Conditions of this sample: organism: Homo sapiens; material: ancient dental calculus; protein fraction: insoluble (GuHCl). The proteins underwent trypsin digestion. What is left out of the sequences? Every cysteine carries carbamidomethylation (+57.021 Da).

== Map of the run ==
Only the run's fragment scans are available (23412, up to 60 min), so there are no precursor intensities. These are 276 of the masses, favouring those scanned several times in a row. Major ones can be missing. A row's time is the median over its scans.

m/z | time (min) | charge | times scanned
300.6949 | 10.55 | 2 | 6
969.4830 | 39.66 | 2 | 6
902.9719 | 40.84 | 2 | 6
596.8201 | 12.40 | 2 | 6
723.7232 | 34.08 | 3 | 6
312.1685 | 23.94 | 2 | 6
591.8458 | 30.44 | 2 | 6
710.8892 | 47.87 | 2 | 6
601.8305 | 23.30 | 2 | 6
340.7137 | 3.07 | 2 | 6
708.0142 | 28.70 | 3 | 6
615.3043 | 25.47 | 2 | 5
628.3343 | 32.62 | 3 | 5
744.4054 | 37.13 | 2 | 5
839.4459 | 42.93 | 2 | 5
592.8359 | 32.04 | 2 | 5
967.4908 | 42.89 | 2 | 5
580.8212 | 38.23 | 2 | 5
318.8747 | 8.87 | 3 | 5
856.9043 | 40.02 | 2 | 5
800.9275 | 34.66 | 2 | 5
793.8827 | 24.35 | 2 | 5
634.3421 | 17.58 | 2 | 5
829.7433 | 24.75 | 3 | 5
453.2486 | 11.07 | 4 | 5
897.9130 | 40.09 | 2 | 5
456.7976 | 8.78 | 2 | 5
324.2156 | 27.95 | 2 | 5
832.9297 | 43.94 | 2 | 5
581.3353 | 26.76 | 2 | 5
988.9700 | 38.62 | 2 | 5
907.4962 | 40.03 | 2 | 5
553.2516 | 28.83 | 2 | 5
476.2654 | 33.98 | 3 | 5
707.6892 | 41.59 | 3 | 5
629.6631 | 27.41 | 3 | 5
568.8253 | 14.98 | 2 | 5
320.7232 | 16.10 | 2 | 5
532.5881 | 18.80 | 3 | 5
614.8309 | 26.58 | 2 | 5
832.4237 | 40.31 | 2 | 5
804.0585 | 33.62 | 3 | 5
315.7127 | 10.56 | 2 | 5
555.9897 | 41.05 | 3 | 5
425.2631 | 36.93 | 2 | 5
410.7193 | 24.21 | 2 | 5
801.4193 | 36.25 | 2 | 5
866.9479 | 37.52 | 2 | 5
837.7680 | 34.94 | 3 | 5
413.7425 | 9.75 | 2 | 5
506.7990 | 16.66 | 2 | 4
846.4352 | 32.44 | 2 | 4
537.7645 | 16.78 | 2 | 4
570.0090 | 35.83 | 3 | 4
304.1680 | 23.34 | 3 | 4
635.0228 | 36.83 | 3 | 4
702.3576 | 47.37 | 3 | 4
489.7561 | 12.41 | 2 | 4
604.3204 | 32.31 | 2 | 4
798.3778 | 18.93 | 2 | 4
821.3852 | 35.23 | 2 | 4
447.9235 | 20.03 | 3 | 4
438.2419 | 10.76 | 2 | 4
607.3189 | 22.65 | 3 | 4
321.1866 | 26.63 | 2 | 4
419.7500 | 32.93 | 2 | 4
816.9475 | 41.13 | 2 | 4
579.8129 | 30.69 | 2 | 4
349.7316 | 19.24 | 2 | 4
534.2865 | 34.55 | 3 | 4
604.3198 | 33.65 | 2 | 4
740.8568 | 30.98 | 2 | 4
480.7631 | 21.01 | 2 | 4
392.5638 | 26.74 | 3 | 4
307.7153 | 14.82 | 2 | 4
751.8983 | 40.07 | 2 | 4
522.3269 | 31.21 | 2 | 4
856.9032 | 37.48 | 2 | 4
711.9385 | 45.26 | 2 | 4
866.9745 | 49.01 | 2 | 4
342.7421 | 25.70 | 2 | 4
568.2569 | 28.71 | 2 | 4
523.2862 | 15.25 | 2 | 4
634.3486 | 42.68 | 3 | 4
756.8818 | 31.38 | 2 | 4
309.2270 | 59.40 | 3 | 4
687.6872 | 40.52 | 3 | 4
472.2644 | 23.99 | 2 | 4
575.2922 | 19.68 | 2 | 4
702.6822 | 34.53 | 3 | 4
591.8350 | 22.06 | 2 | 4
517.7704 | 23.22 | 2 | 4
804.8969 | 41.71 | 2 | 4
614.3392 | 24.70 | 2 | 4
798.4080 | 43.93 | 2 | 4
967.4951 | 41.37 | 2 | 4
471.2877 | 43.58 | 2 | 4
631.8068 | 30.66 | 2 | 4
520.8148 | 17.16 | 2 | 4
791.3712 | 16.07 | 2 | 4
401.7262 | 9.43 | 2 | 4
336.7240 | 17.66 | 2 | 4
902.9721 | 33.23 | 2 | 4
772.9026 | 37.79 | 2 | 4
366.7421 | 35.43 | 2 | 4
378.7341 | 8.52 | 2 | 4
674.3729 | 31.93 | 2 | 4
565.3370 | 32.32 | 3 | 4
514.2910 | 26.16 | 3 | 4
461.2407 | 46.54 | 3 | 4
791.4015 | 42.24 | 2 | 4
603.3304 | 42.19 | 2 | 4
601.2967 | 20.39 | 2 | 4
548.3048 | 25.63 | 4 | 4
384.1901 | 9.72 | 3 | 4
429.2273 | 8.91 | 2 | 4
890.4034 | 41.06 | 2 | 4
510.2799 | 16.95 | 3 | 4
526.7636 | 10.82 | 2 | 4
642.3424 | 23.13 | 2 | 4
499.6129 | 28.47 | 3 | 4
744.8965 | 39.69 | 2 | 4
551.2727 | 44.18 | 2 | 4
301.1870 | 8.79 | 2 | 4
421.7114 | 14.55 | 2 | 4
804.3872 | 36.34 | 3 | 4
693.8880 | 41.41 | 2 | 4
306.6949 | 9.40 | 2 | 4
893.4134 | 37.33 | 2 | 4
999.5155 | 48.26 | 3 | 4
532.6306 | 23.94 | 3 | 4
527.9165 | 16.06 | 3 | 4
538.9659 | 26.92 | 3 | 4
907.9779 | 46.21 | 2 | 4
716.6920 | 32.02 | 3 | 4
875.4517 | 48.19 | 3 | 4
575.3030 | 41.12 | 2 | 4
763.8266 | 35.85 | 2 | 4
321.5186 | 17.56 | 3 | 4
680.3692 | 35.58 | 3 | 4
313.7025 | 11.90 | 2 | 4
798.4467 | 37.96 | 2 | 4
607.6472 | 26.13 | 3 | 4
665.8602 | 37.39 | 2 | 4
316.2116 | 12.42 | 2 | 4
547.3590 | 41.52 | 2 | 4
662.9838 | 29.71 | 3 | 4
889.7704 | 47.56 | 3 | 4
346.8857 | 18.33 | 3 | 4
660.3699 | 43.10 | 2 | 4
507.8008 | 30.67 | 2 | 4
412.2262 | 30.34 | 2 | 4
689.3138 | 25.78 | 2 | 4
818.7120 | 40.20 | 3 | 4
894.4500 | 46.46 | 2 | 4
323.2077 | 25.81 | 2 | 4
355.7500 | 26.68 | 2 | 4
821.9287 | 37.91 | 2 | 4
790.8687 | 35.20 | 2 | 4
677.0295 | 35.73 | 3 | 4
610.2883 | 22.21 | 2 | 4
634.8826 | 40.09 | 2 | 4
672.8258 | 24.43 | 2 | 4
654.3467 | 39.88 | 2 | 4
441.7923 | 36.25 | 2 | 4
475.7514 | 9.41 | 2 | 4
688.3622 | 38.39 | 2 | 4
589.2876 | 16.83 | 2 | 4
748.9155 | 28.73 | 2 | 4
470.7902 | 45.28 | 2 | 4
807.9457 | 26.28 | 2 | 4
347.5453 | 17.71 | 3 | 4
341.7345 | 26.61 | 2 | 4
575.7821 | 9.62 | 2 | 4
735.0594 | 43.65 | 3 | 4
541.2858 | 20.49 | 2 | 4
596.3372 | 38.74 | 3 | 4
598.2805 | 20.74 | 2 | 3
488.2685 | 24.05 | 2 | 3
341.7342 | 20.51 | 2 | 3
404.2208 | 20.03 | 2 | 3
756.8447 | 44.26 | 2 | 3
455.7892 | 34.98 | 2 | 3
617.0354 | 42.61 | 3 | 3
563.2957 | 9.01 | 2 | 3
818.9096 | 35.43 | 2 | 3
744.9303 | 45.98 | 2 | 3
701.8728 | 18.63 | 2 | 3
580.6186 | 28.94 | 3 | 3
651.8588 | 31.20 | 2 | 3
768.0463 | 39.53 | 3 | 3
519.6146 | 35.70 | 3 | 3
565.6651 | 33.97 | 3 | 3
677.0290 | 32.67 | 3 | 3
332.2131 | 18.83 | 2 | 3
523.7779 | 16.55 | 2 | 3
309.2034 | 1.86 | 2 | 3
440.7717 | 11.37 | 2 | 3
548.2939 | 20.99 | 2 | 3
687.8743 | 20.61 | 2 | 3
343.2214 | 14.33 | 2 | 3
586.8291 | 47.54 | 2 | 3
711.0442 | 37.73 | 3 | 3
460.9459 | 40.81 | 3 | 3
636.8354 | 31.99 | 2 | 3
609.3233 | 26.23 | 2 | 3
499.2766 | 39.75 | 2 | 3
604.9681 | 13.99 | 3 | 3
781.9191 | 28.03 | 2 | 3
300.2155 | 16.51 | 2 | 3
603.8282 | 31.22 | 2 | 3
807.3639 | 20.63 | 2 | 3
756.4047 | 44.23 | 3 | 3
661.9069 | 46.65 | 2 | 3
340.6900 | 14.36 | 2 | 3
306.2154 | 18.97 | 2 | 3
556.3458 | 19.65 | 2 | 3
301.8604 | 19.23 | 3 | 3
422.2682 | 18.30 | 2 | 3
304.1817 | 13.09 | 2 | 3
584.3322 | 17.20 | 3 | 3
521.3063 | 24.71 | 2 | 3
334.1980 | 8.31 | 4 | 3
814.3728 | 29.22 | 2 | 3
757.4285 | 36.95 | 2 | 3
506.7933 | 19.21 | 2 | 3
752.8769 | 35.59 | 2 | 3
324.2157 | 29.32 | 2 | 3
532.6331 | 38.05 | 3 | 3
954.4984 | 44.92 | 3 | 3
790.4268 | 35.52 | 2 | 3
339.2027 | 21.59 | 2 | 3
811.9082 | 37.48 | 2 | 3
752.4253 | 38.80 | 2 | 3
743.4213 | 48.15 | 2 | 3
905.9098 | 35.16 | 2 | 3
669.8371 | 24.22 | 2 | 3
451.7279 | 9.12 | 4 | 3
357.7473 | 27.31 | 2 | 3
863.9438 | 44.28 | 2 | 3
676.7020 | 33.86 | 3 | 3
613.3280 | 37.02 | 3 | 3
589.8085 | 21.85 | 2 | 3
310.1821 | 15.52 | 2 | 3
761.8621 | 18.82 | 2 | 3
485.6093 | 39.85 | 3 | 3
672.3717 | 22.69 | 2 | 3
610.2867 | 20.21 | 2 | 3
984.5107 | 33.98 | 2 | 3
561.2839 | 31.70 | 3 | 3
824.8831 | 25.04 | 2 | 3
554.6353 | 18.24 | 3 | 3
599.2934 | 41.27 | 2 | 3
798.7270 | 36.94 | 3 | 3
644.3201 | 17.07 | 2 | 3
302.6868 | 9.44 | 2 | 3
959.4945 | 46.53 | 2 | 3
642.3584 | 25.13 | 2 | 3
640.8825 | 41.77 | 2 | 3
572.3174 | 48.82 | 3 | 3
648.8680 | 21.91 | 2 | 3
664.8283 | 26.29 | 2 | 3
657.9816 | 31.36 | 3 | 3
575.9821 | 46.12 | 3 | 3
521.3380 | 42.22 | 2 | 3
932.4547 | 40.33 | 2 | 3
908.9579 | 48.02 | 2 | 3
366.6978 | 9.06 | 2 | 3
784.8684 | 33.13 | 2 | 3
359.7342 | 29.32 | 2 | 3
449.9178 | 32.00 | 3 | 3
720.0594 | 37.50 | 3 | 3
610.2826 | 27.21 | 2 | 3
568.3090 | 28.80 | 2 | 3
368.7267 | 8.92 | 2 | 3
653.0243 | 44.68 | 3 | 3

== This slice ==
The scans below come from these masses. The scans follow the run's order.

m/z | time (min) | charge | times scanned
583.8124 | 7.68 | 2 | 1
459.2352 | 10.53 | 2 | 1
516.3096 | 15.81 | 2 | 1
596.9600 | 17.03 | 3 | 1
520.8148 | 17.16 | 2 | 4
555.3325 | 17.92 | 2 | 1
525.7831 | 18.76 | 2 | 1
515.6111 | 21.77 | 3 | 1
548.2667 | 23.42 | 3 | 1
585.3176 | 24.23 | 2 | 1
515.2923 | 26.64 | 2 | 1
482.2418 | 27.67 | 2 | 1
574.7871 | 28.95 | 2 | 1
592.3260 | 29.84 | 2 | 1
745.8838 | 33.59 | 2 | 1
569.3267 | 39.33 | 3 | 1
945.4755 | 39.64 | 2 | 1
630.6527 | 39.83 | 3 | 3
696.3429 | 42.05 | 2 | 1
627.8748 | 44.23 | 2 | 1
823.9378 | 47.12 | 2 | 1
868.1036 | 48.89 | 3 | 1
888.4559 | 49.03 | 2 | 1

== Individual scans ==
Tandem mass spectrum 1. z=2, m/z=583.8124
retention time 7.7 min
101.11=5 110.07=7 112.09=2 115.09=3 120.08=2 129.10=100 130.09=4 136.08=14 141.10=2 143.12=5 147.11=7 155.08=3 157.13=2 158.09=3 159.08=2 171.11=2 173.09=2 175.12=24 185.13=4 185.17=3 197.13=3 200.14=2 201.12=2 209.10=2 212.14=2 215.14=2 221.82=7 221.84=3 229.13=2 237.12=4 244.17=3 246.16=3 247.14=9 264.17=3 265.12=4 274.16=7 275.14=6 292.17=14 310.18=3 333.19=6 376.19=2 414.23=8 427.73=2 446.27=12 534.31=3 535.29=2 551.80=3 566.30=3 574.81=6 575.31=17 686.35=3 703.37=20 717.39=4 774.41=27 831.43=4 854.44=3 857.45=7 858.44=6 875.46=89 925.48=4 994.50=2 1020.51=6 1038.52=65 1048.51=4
Matched peaks: 175.12 is y1; 246.16 is y2; 333.19 is y3; 446.27 is y4; 575.31 is y5; 703.37 is y6; 774.41 is y7; 875.46 is y8; 1038.52 is y9; 292.17 is b2; 158.09 is y1-NH3; 229.13 is y2-NH3; 686.35 is y6-NH3; 857.45 is y8-H2O; 1020.51 is y9-H2O; 274.16 is b2-H2O; 275.14 is b2-NH3; 376.19 is b3-NH3; 101.11 is a1; 264.17 is a2; 574.81 is p-H2O²⁺; 155.08 is internal-TA-H2O; 159.08 is internal-SA; 173.09 is internal-TA; 201.12 is internal-IS; 237.12 is internal-YT-CO; 265.12 is internal-YT; 112.09 is immonium R-NH3; 136.08 is immonium Y
Peptide: KYTAQEISAR (0.99)

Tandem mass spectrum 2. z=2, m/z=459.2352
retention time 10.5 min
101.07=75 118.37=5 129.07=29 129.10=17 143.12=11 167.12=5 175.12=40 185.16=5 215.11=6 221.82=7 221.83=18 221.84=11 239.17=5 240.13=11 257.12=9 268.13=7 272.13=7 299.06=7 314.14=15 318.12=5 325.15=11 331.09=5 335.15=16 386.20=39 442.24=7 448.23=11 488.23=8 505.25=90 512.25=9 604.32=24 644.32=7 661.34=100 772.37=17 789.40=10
Matched peaks: 175.12 is y1; 335.15 is y2; 448.23 is y3; 505.25 is y4; 604.32 is y5; 661.34 is y6; 789.40 is y7; 129.07 is b2; 257.12 is b3; 314.14 is b4; 318.12 is y2-NH3; 488.23 is y4-NH3; 644.32 is y6-NH3; 772.37 is y7-NH3; 101.07 is a2
Peptide: GAQGVGLCR (0.99)

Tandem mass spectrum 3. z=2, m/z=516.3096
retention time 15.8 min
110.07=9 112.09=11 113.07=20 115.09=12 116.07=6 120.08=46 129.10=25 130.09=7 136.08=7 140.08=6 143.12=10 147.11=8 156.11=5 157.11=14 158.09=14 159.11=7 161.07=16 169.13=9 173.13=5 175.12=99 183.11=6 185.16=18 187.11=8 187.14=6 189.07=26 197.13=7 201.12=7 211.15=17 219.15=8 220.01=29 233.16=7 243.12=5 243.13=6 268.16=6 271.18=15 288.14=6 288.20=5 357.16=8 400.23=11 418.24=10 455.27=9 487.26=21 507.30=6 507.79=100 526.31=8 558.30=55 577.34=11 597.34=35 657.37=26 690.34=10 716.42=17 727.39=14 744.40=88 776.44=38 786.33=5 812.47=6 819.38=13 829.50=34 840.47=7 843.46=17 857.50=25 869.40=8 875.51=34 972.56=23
Matched peaks: 175.12 is y1; 288.20 is y2; 577.34 is y5; 776.44 is y7; 875.51 is y8; 455.27 is b4; 526.31 is b5; 597.34 is b6; 744.40 is b7; 857.50 is b8; 157.11 is y1-H2O; 158.09 is y1-NH3; 271.18 is y2-NH3; 418.24 is y3-NH3; 727.39 is b7-NH3; 840.47 is b8-NH3; 716.42 is a7; 829.50 is a8; 507.30 is p-H2O²⁺; 507.79 is p-NH3²⁺; 112.09 is immonium R-NH3; 120.08 is immonium F
Peptide: RVAQAAFLR (0.99)

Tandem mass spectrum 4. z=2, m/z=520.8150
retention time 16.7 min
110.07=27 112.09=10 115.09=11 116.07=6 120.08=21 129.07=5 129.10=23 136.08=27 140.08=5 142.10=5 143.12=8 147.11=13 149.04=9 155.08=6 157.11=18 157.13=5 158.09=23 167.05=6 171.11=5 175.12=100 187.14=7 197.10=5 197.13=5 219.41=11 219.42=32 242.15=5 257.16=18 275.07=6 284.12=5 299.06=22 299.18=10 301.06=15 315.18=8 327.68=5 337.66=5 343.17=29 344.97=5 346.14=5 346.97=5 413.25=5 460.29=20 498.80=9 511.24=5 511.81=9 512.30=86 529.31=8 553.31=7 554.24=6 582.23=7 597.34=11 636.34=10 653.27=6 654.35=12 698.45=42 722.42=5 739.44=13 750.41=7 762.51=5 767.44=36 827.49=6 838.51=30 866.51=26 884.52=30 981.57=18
Matched peaks: no ion series assigned
Peptide: unidentified

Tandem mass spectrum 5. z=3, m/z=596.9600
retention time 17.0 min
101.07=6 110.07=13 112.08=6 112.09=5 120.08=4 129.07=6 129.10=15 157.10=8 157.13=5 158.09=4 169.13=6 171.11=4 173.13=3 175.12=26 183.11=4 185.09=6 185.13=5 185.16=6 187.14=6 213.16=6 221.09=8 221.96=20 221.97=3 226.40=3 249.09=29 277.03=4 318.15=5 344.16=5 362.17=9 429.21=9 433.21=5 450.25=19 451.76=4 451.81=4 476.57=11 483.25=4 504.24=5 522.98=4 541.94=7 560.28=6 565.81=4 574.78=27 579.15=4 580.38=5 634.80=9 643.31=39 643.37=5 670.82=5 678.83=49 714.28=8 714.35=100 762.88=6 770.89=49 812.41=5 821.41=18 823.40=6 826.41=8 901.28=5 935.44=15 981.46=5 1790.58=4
Matched peaks: no ion series assigned
Peptide: no peptide assigned

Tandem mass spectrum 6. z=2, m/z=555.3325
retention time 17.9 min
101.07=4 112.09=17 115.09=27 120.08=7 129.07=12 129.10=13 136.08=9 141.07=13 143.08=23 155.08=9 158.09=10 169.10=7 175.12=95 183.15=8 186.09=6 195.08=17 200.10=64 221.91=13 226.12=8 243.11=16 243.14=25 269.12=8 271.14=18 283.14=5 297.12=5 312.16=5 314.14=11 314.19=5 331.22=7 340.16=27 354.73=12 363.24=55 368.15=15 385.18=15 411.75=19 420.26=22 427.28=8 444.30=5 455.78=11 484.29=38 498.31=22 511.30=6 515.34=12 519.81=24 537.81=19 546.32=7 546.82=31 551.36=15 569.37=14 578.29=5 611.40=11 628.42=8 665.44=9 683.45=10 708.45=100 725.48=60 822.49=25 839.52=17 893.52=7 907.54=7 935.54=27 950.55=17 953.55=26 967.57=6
Matched peaks: 175.12 is y1; 331.22 is y2; 444.30 is y3; 515.34 is y4; 628.42 is y5; 725.48 is y6; 363.24 is y6²⁺; 839.52 is y7; 420.26 is y7²⁺; 455.78 is y8²⁺; 967.57 is y9; 484.29 is y9²⁺; 519.81 is y10²⁺; 143.08 is b2; 200.10 is b3; 271.14 is b4; 385.18 is b5; 935.54 is b10; 158.09 is y1-NH3; 314.19 is y2-NH3; 427.28 is y3-NH3; 498.31 is y4-NH3; 611.40 is y5-NH3; 708.45 is y6-NH3; 354.73 is y6-NH3²⁺; 822.49 is y7-NH3; 411.75 is y7-NH3²⁺; 893.52 is y8-NH3; 950.55 is y9-NH3; 511.30 is y10-NH3²⁺; 368.15 is b5-NH3; 578.29 is b7-NH3; 115.09 is a2; 243.14 is a4; 907.54 is a10; 546.32 is p-H2O²⁺; 546.82 is p-NH3²⁺; 101.07 is internal-AG-CO; 129.07 is internal-AG; 186.09 is internal-AN; 243.11 is internal-GAN; 283.14 is internal-ANP; 314.14 is internal-AGAN; 340.16 is internal-GANP; 551.36 is internal-PIAIR; 112.09 is immonium R-NH3
Peptide: AAGANPIAIRR (0.99)

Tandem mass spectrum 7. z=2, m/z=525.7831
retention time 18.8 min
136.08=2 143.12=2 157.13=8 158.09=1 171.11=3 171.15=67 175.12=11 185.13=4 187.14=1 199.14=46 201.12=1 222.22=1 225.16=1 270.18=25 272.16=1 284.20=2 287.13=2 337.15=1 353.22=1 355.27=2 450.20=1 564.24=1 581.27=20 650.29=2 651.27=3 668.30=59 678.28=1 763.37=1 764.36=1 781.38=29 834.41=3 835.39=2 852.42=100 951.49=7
Matched peaks: 175.12 is y1; 581.27 is y5; 668.30 is y6; 781.38 is y7; 852.42 is y8; 951.49 is y9; 199.14 is b2; 270.18 is b3; 158.09 is y1-NH3; 287.13 is y2-NH3; 450.20 is y3-NH3; 564.24 is y5-NH3; 650.29 is y6-H2O; 651.27 is y6-NH3; 763.37 is y7-H2O; 764.36 is y7-NH3; 834.41 is y8-H2O; 835.39 is y8-NH3; 171.15 is a2; 143.12 is internal-VA-CO; 157.13 is internal-AL-CO; 171.11 is internal-VA; 185.13 is internal-AL; 201.12 is internal-LS; 272.16 is internal-ALS; 284.20 is internal-VAL; 136.08 is immonium Y
Peptide: VVALSGGYER (0.99)

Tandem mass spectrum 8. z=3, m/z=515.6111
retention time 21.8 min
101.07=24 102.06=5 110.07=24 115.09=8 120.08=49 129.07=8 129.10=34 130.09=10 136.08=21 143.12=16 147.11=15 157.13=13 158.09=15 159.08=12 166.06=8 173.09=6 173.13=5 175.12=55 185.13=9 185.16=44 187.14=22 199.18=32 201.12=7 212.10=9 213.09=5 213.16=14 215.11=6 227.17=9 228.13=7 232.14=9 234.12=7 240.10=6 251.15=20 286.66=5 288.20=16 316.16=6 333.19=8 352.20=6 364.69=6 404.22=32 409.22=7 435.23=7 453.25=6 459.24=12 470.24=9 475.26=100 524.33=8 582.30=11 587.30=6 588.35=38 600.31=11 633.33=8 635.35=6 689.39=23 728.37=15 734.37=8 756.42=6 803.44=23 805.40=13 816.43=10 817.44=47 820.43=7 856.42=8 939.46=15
Matched peaks: 175.12 is y1; 232.14 is y2; 333.19 is y3; 404.22 is y4; 475.26 is y5; 588.35 is y6; 689.39 is y7; 251.15 is b2; 352.20 is b3; 453.25 is b4; 600.31 is b5; 728.37 is b6; 364.69 is b6²⁺; 856.42 is b7; 158.09 is y1-NH3; 215.11 is y2-NH3; 316.16 is y3-NH3; 435.23 is b4-H2O; 582.30 is b5-H2O; 939.46 is b8-H2O; 470.24 is b8-H2O²⁺; 157.13 is internal-IA-CO; 159.08 is internal-TG; 173.09 is internal-AT; 185.13 is internal-IA; 101.07 is immonium Q; 110.07 is immonium H; 120.08 is immonium F
Peptide: IHTTFQQTIAATGR (0.99)

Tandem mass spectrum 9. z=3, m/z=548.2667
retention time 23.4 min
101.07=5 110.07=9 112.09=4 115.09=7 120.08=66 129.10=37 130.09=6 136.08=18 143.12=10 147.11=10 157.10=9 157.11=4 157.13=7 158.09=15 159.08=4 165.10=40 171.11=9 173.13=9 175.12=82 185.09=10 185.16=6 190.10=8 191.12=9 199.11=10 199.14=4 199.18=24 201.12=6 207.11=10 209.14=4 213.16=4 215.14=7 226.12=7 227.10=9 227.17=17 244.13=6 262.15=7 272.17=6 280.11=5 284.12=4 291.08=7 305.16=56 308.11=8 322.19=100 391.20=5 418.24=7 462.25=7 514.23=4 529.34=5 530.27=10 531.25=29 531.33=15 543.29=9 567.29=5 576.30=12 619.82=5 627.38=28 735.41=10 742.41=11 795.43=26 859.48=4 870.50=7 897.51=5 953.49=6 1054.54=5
Matched peaks: 175.12 is y1; 462.25 is y4; 795.43 is y7; 953.49 is y9; 1054.54 is y10; 576.30 is y11²⁺; 619.82 is y12²⁺; 308.11 is b2; 157.11 is y1-H2O; 158.09 is y1-NH3; 567.29 is y11-H2O²⁺; 280.11 is a2; 110.07 is immonium H; 112.09 is immonium R-NH3; 120.08 is immonium F
Peptide: FCPSPTGTPHVGMVR (0.98)

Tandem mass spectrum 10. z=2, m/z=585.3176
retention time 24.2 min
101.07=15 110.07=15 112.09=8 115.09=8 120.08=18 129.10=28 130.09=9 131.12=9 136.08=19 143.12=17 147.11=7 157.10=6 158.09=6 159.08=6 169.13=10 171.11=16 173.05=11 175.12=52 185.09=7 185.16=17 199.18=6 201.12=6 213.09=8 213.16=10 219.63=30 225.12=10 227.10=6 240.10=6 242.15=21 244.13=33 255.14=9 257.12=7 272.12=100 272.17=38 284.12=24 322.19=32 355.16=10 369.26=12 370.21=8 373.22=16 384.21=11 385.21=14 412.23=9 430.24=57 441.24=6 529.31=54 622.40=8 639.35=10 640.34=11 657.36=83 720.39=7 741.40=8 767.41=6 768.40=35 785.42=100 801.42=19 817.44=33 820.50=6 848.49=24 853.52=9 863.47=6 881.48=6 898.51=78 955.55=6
Matched peaks: 175.12 is y1; 272.17 is y2; 373.22 is y3; 430.24 is y4; 529.31 is y5; 657.36 is y6; 785.42 is y7; 898.51 is y8; 173.05 is b2; 272.12 is b3; 385.21 is b4; 158.09 is y1-NH3; 255.14 is y2-NH3; 412.23 is y4-H2O; 639.35 is y6-H2O; 640.34 is y6-NH3; 767.41 is y7-H2O; 768.40 is y7-NH3; 384.21 is y7-H2O²⁺; 881.48 is y8-NH3; 441.24 is y8-NH3²⁺; 244.13 is a3; 129.10 is internal-GV-CO; 157.10 is internal-GV; 159.08 is internal-GT; 185.16 is internal-VL-CO; 213.16 is internal-VL; 242.15 is internal-LQ; 257.12 is internal-QQ; 370.21 is internal-LQQ; 101.07 is immonium Q; 112.09 is immonium R-NH3
Peptide: DGVLQQVGTPR (0.99)

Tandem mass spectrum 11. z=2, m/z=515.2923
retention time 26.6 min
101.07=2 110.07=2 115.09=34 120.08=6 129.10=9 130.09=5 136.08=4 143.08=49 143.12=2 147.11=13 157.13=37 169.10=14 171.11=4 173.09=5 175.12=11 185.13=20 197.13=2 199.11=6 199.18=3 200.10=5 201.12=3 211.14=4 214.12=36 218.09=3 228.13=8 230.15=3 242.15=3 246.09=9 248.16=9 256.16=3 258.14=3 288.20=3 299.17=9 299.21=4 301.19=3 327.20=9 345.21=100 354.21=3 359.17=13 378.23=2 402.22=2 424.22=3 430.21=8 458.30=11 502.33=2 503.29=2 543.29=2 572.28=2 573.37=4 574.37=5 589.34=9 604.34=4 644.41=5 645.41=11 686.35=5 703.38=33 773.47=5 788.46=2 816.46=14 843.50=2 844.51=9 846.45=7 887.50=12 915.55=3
Matched peaks: 147.11 is y1; 248.16 is y2; 345.21 is y3; 458.30 is y4; 589.34 is y5; 703.38 is y6; 816.46 is y7; 887.50 is y8; 143.08 is b2; 214.12 is b3; 327.20 is b4; 572.28 is b6; 129.10 is y1-H2O; 130.09 is y1-NH3; 230.15 is y2-H2O; 686.35 is y6-NH3; 424.22 is b5-NH3; 115.09 is a2; 299.21 is a4; 171.11 is internal-PT-CO; 199.11 is internal-PT; 211.14 is internal-IP; 218.09 is internal-NM-CO; 228.13 is internal-LN; 246.09 is internal-NM; 299.17 is internal-ALN; 359.17 is internal-LNM; 430.21 is internal-ALNM
Peptide: AAALNMIPTK (0.99)
Probable co-eluting peptide: LAAQAATLLR [z=2] - 175.12 is y1; 185.13 is b2; 256.16 is b3; 288.20 is y2; 502.33 is y4; 573.37 is y5; 644.41 is y6; 843.50 is y8

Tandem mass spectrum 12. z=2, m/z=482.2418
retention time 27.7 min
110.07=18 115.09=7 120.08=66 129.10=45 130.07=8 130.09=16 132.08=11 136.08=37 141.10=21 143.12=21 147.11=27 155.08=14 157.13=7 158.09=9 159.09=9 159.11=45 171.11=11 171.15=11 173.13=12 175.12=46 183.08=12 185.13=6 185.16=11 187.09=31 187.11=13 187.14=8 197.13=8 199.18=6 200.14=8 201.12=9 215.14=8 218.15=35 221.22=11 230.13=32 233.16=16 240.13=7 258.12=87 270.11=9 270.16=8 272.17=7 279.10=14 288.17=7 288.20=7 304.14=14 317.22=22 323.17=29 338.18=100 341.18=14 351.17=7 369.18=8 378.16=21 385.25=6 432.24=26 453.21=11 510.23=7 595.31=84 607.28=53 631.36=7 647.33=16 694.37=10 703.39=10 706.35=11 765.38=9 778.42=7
Matched peaks: 147.11 is y1; 218.15 is y2; 317.22 is y3; 432.24 is y4; 595.31 is y5; 694.37 is y6; 183.08 is b2; 270.11 is b3; 369.18 is b4; 129.10 is y1-H2O; 130.09 is y1-NH3; 200.14 is y2-H2O; 201.12 is y2-NH3; 351.17 is b4-H2O; 155.08 is a2; 341.18 is a4; 378.16 is internal-VYD; 136.08 is immonium Y
Peptide: (pyro)-QASVYDVAK (0.99)

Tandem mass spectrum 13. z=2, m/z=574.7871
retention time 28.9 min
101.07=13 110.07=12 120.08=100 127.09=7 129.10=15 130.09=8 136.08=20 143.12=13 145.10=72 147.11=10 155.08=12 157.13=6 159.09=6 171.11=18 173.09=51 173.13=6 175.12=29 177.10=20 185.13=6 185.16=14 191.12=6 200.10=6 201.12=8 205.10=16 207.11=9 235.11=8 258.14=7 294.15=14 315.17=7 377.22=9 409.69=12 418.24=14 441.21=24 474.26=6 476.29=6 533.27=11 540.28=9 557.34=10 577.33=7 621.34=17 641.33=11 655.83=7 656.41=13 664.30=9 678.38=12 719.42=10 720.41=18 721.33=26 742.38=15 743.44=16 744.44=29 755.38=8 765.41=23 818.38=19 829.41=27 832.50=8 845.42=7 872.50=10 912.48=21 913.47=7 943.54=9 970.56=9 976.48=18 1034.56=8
Matched peaks: 147.11 is y1; 294.15 is y2; 441.21 is y3; 540.28 is y4; 641.33 is y5; 742.38 is y6; 829.41 is y7; 976.48 is y8; 173.09 is b2; 129.10 is y1-H2O; 130.09 is y1-NH3; 377.22 is y3-CH4SO; 476.29 is y4-CH4SO; 577.33 is y5-CH4SO; 678.38 is y6-CH4SO; 765.41 is y7-CH4SO; 912.48 is y8-CH4SO; 155.08 is b2-H2O; 145.10 is a2; 120.08 is immonium F
Peptide: TAFSTTVFM(ox)K (0.99)

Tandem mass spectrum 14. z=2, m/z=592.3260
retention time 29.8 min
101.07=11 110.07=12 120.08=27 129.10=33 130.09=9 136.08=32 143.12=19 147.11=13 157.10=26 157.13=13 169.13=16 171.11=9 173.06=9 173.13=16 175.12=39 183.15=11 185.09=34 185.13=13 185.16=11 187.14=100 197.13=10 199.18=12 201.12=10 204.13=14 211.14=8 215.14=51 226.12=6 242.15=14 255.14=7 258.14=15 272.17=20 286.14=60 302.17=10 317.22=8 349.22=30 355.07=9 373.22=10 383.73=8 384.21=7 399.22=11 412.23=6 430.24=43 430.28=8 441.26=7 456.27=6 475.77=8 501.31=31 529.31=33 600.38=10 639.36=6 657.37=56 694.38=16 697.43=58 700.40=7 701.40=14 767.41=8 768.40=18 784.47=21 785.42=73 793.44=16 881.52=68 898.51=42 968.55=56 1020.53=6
Matched peaks: no ion series assigned
Peptide: not identified

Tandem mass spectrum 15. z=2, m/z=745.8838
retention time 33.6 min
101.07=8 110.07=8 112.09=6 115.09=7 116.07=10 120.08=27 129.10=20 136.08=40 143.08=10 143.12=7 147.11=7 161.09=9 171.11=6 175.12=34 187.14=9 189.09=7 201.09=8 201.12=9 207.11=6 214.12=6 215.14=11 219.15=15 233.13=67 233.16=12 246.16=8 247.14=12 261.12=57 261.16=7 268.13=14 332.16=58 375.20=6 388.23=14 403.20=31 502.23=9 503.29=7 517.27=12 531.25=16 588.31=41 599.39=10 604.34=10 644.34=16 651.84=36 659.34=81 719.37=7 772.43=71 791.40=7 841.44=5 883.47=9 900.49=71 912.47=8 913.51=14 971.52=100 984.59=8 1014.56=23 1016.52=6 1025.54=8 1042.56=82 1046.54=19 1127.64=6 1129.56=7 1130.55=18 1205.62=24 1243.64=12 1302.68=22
Matched peaks: 175.12 is y1; 246.16 is y2; 388.23 is y4; 517.27 is y5; 588.31 is y6; 659.34 is y7; 772.43 is y8; 900.49 is y9; 971.52 is y10; 1042.56 is y11; 1205.62 is y12; 1302.68 is y13; 651.84 is y13²⁺; 189.09 is b2; 883.47 is y9-NH3; 1025.54 is y11-NH3; 268.13 is b3-H2O; 502.23 is b5-H2O; 161.09 is a2; 115.09 is internal-AA-CO; 143.08 is internal-AA; 201.09 is internal-AE; 214.12 is internal-AAA; 233.13 is internal-PY-CO; 261.12 is internal-PY; 332.16 is internal-PYA; 403.20 is internal-PYAA; 531.25 is internal-PYAAQ; 644.34 is internal-PYAAQL; 101.07 is immonium Q; 112.09 is immonium R-NH3; 136.08 is immonium Y
Peptide: STPYAAQLAAEAAAR (0.99)

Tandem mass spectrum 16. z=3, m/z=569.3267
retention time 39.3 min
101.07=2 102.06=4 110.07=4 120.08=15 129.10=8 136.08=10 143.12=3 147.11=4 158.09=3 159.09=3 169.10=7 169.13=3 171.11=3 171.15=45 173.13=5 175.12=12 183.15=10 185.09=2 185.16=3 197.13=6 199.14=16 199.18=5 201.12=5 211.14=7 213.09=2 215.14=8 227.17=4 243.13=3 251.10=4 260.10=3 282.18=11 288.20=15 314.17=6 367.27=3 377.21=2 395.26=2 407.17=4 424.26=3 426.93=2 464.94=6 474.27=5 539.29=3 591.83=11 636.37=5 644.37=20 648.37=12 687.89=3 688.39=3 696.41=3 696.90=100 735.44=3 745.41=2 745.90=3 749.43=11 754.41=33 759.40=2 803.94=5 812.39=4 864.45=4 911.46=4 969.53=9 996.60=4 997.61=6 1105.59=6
Matched peaks: 175.12 is y1; 288.20 is y2; 474.27 is y4; 644.37 is y6; 759.40 is y7; 969.53 is y9; 591.83 is y11²⁺; 648.37 is y12²⁺; 696.90 is y13²⁺; 464.94 is y13³⁺; 754.41 is y14²⁺; 803.94 is y15²⁺; 199.14 is b2; 314.17 is b3; 158.09 is y1-NH3; 687.89 is y13-H2O²⁺; 688.39 is y13-NH3²⁺; 745.41 is y14-H2O²⁺; 745.90 is y14-NH3²⁺; 171.15 is a2; 143.12 is internal-LG-CO; 171.11 is internal-LG; 183.15 is internal-PL-CO; 185.09 is internal-DP-CO; 211.14 is internal-PL; 213.09 is internal-DP; 215.14 is internal-EI-CO; 243.13 is internal-EI; 424.26 is internal-PLGR; 102.06 is immonium E
Peptide: VVDPLGRPIDGLGEIR (0.99)

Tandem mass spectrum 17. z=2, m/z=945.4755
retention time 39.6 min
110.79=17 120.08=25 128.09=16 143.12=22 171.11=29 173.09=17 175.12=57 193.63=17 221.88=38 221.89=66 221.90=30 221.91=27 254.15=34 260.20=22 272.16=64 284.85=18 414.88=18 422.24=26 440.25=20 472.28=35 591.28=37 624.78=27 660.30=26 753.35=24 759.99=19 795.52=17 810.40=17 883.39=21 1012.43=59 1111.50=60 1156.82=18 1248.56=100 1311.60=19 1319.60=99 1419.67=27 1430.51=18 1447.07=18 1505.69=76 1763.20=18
Matched peaks: 175.12 is y1; 591.28 is y4; 883.39 is y6; 1012.43 is y7; 1111.50 is y8; 1248.56 is y9; 624.78 is y9²⁺; 1319.60 is y10; 660.30 is y10²⁺; 1505.69 is y12; 753.35 is y12²⁺; 171.11 is b2; 272.16 is b3; 472.28 is b5; 254.15 is b3-H2O; 143.12 is a2
Peptide: GITISVAHVEYETWER (0.99)

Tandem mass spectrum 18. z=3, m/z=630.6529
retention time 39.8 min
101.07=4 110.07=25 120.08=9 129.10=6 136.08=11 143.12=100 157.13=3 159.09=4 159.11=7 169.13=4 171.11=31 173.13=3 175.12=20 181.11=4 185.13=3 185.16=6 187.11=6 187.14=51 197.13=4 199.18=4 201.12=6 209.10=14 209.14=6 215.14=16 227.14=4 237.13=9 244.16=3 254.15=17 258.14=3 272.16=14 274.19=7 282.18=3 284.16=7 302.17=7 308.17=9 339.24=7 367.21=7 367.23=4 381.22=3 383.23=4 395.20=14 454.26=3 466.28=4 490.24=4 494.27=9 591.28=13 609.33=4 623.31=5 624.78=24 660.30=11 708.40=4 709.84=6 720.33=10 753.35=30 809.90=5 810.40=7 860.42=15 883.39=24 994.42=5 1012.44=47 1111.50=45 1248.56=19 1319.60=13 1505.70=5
Same neutral mass as scan 17, in a different charge state and at about the same time. Shared peaks include scan 17's y7, y8, y9, y9²⁺, y10, y10²⁺, y12 and y12²⁺.
Matched peaks: 175.12 is y1; 490.24 is y3; 591.28 is y4; 720.33 is y5; 883.39 is y6; 1012.44 is y7; 1111.50 is y8; 1248.56 is y9; 624.78 is y9²⁺; 1319.60 is y10; 660.30 is y10²⁺; 709.84 is y11²⁺; 1505.70 is y12; 753.35 is y12²⁺; 809.90 is y13²⁺; 860.42 is y14²⁺; 171.11 is b2; 272.16 is b3; 994.42 is y7-H2O; 254.15 is b3-H2O; 367.23 is b4-H2O; 454.26 is b5-H2O; 381.22 is b8-H2O²⁺; 143.12 is a2; 244.16 is a3; 159.11 is internal-SV-CO; 173.13 is internal-IS-CO; 181.11 is internal-AH-CO; 187.11 is internal-SV; 187.14 is internal-IT-CO; 197.13 is internal-IT-H2O; 201.12 is internal-IS; 209.10 is internal-AH; 209.14 is internal-HV-CO; 215.14 is internal-IT; 237.13 is internal-HV; 258.14 is internal-SVA; 284.16 is internal-TIS-H2O; 302.17 is internal-TIS; 308.17 is internal-VAH; 395.20 is internal-SVAH; 110.07 is immonium H; 136.08 is immonium Y; 159.09 is immonium W; 810.40 is y13²⁺+i
Peptide: GITISVAHVEYETWER (0.99)

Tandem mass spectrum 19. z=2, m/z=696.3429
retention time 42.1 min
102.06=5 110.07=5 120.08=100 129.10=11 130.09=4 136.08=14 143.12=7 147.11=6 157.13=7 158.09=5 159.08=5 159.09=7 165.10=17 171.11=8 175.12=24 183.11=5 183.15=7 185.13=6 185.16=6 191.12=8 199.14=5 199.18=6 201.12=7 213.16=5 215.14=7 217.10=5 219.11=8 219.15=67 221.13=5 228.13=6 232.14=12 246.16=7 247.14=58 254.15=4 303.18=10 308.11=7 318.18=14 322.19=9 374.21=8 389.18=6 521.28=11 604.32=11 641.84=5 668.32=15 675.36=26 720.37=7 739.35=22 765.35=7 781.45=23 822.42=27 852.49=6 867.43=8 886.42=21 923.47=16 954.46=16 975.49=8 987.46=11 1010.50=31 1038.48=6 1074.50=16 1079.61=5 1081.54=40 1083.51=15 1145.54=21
Matched peaks: 175.12 is y1; 232.14 is y2; 303.18 is y3; 374.21 is y4; 521.28 is y5; 668.32 is y6; 739.35 is y7; 886.42 is y8; 987.46 is y9; 1074.50 is y10; 1145.54 is y11; 247.14 is b2; 318.18 is b3; 158.09 is y1-NH3; 604.32 is y6-CH4SO; 675.36 is y7-CH4SO; 822.42 is y8-CH4SO; 923.47 is y9-CH4SO; 1010.50 is y10-CH4SO; 1081.54 is y11-CH4SO; 954.46 is b9-CH4SO; 219.15 is a2; 159.08 is internal-AS; 191.12 is internal-FA-CO; 219.11 is internal-FA; 120.08 is immonium F
Peptide: VFASTFAM(ox)FAAGR (0.99)

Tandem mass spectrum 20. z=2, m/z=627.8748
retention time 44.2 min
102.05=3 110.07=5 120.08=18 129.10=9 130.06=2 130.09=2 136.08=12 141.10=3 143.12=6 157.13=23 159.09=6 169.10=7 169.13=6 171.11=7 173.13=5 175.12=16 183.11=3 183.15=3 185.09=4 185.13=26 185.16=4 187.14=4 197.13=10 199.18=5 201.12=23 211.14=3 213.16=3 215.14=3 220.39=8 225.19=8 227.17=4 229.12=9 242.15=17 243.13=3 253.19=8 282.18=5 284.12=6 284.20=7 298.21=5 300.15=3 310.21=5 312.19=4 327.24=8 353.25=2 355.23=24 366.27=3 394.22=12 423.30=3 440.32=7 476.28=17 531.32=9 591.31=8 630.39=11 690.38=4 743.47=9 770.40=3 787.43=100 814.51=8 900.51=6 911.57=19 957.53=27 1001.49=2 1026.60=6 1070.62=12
Matched peaks: 175.12 is y1; 476.28 is y4; 591.31 is y5; 690.38 is y6; 787.43 is y7; 394.22 is y7²⁺; 900.51 is y8; 957.53 is y9; 1070.62 is y10; 185.13 is b2; 298.21 is b3; 355.23 is b4; 770.40 is y7-NH3; 157.13 is a2; 327.24 is a4; 143.12 is internal-LG-CO; 169.13 is internal-PV-CO; 171.11 is internal-LG; 173.13 is internal-SL-CO; 183.11 is internal-SL-H2O; 183.15 is internal-LP-CO; 197.13 is internal-PV; 199.18 is internal-LL-CO; 201.12 is internal-SL; 211.14 is internal-LP; 227.17 is internal-LL; 284.20 is internal-LLG; 310.21 is internal-LPV
Peptide: ALLGLPVDTSLR (0.99)

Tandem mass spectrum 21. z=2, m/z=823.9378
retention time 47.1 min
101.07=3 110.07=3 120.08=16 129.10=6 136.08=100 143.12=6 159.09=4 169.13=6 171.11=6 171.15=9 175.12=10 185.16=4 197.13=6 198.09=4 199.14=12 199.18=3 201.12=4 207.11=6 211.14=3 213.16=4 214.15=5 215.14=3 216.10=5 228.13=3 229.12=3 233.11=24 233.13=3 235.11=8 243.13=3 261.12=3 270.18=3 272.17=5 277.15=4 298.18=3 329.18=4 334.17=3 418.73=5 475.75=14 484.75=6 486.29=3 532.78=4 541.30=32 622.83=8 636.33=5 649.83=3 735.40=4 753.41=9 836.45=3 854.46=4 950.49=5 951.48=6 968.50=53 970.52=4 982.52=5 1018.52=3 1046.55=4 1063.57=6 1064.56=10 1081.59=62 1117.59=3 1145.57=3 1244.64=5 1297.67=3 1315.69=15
Matched peaks: 233.11 is y2; 197.13 is b2; 298.18 is b3; 753.41 is b8; 854.46 is b9; 968.50 is b10; 1081.59 is b11; 1244.64 is b12; 1315.69 is b13; 735.40 is b8-H2O; 836.45 is b9-H2O; 950.49 is b10-H2O; 951.48 is b10-NH3; 1063.57 is b11-H2O; 1064.56 is b11-NH3; 1297.67 is b13-H2O; 169.13 is a2; 270.18 is a3; 143.12 is internal-AV-CO; 171.11 is internal-AV; 171.15 is internal-VV-CO; 198.09 is internal-TN-H2O; 199.14 is internal-VV; 201.12 is internal-SL; 207.11 is internal-YA-CO; 215.14 is internal-LT; 216.10 is internal-TN; 228.13 is internal-NL; 235.11 is internal-YA; 277.15 is internal-LY; 329.18 is internal-LTN; 334.17 is internal-YAV; 136.08 is immonium Y
Peptide: VPTPTGSLTNLYAVVD (0.98)

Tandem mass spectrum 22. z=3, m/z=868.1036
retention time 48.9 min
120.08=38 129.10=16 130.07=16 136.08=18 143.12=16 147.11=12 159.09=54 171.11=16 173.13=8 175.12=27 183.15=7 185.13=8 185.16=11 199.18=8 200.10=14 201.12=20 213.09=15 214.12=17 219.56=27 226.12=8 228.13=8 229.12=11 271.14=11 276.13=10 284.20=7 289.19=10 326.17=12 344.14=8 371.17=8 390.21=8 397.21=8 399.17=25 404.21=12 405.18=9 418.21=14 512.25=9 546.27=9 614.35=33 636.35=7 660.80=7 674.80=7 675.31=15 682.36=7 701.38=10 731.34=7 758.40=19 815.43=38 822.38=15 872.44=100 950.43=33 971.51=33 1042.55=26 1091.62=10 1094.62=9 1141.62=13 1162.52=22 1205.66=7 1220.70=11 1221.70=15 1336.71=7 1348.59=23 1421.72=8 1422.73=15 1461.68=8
Matched peaks: 147.11 is y1; 289.19 is y3; 404.21 is y4; 614.35 is y6; 701.38 is y7; 758.40 is y8; 815.43 is y9; 872.44 is y10; 971.51 is y11; 1042.55 is y12; 1141.62 is y13; 200.10 is b3; 271.14 is b4; 418.21 is b5; 546.27 is b6; 675.31 is b7; 822.38 is b8; 950.43 is b9; 1162.52 is b11; 1348.59 is b12; 1461.68 is b13; 129.10 is y1-H2O; 201.12 is y2-NH3; 390.21 is a5; 143.12 is internal-VA-CO; 171.11 is internal-VA; 213.09 is internal-PD; 214.12 is internal-AAA; 226.12 is internal-QP; 228.13 is internal-AVG; 229.12 is internal-ID; 276.13 is internal-FQ; 284.20 is internal-IVA; 326.17 is internal-PID; 397.21 is internal-PIDA; 399.17 is internal-PDW; 405.18 is internal-FQE; 512.25 is internal-PDWI; 682.36 is internal-PDWIVA; 120.08 is immonium F; 159.09 is immonium W
Peptide: GAAAFQEFQPDWIVAVGGGSPIDAAK (0.99)

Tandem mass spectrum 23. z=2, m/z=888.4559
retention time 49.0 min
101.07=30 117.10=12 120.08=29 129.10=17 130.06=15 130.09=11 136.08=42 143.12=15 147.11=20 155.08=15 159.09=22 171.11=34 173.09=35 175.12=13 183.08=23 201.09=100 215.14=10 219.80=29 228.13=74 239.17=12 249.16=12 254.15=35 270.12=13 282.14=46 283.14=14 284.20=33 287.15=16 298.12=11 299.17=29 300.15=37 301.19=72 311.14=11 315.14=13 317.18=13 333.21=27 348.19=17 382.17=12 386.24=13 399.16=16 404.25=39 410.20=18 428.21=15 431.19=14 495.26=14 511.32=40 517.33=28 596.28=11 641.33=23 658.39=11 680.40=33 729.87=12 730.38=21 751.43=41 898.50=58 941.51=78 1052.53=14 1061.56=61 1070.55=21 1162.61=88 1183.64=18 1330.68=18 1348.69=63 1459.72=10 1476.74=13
Matched peaks: 147.11 is y1; 333.21 is y3; 404.25 is y4; 517.33 is y5; 680.40 is y6; 751.43 is y7; 898.50 is y8; 1061.56 is y9; 1162.61 is y10; 1348.69 is y11; 1476.74 is y12; 201.09 is b2; 300.15 is b3; 428.21 is b4; 129.10 is y1-H2O; 130.09 is y1-NH3; 386.24 is y4-H2O; 1330.68 is y11-H2O; 1459.72 is y12-NH3; 729.87 is y12-H2O²⁺; 183.08 is b2-H2O; 282.14 is b3-H2O; 410.20 is b4-H2O; 596.28 is b5-H2O; 173.09 is a2; 143.12 is internal-AV-CO; 171.11 is internal-AV; 228.13 is internal-VQ; 283.14 is internal-YF-CO; 287.15 is internal-QW-CO; 299.17 is internal-AVQ; 311.14 is internal-YF; 315.14 is internal-QW; 348.19 is internal-AYL; 382.17 is internal-YFA; 495.26 is internal-FAYL; 101.07 is immonium Q; 120.08 is immonium F; 136.08 is immonium Y; 159.09 is immonium W; 730.38 is y12-H2O²⁺+i
Peptide: EAVQWTYFAYLASVK (0.99)

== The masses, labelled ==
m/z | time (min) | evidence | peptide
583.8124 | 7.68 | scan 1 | KYTAQEISAR
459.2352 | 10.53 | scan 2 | GAQGVGLCR
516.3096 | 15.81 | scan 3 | RVAQAAFLR
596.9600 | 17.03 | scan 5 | unknown
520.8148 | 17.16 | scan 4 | unknown
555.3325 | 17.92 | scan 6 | AAGANPIAIRR
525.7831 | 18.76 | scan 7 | VVALSGGYER
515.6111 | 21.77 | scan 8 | IHTTFQQTIAATGR
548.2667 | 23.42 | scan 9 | FCPSPTGTPHVGMVR
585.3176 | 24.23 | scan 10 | DGVLQQVGTPR
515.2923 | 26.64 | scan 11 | AAALNMIPTK
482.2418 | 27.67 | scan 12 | (pyro)-QASVYDVAK
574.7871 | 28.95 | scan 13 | TAFSTTVFM(ox)K
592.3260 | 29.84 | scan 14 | unknown
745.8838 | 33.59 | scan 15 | STPYAAQLAAEAAAR
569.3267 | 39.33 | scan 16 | VVDPLGRPIDGLGEIR
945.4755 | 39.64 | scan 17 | GITISVAHVEYETWER
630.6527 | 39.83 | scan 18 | GITISVAHVEYETWER
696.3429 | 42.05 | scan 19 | VFASTFAM(ox)FAAGR
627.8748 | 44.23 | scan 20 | ALLGLPVDTSLR
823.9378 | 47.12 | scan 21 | VPTPTGSLTNLYAVVD
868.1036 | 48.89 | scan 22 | GAAAFQEFQPDWIVAVGGGSPIDAAK
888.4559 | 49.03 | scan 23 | EAVQWTYFAYLASVK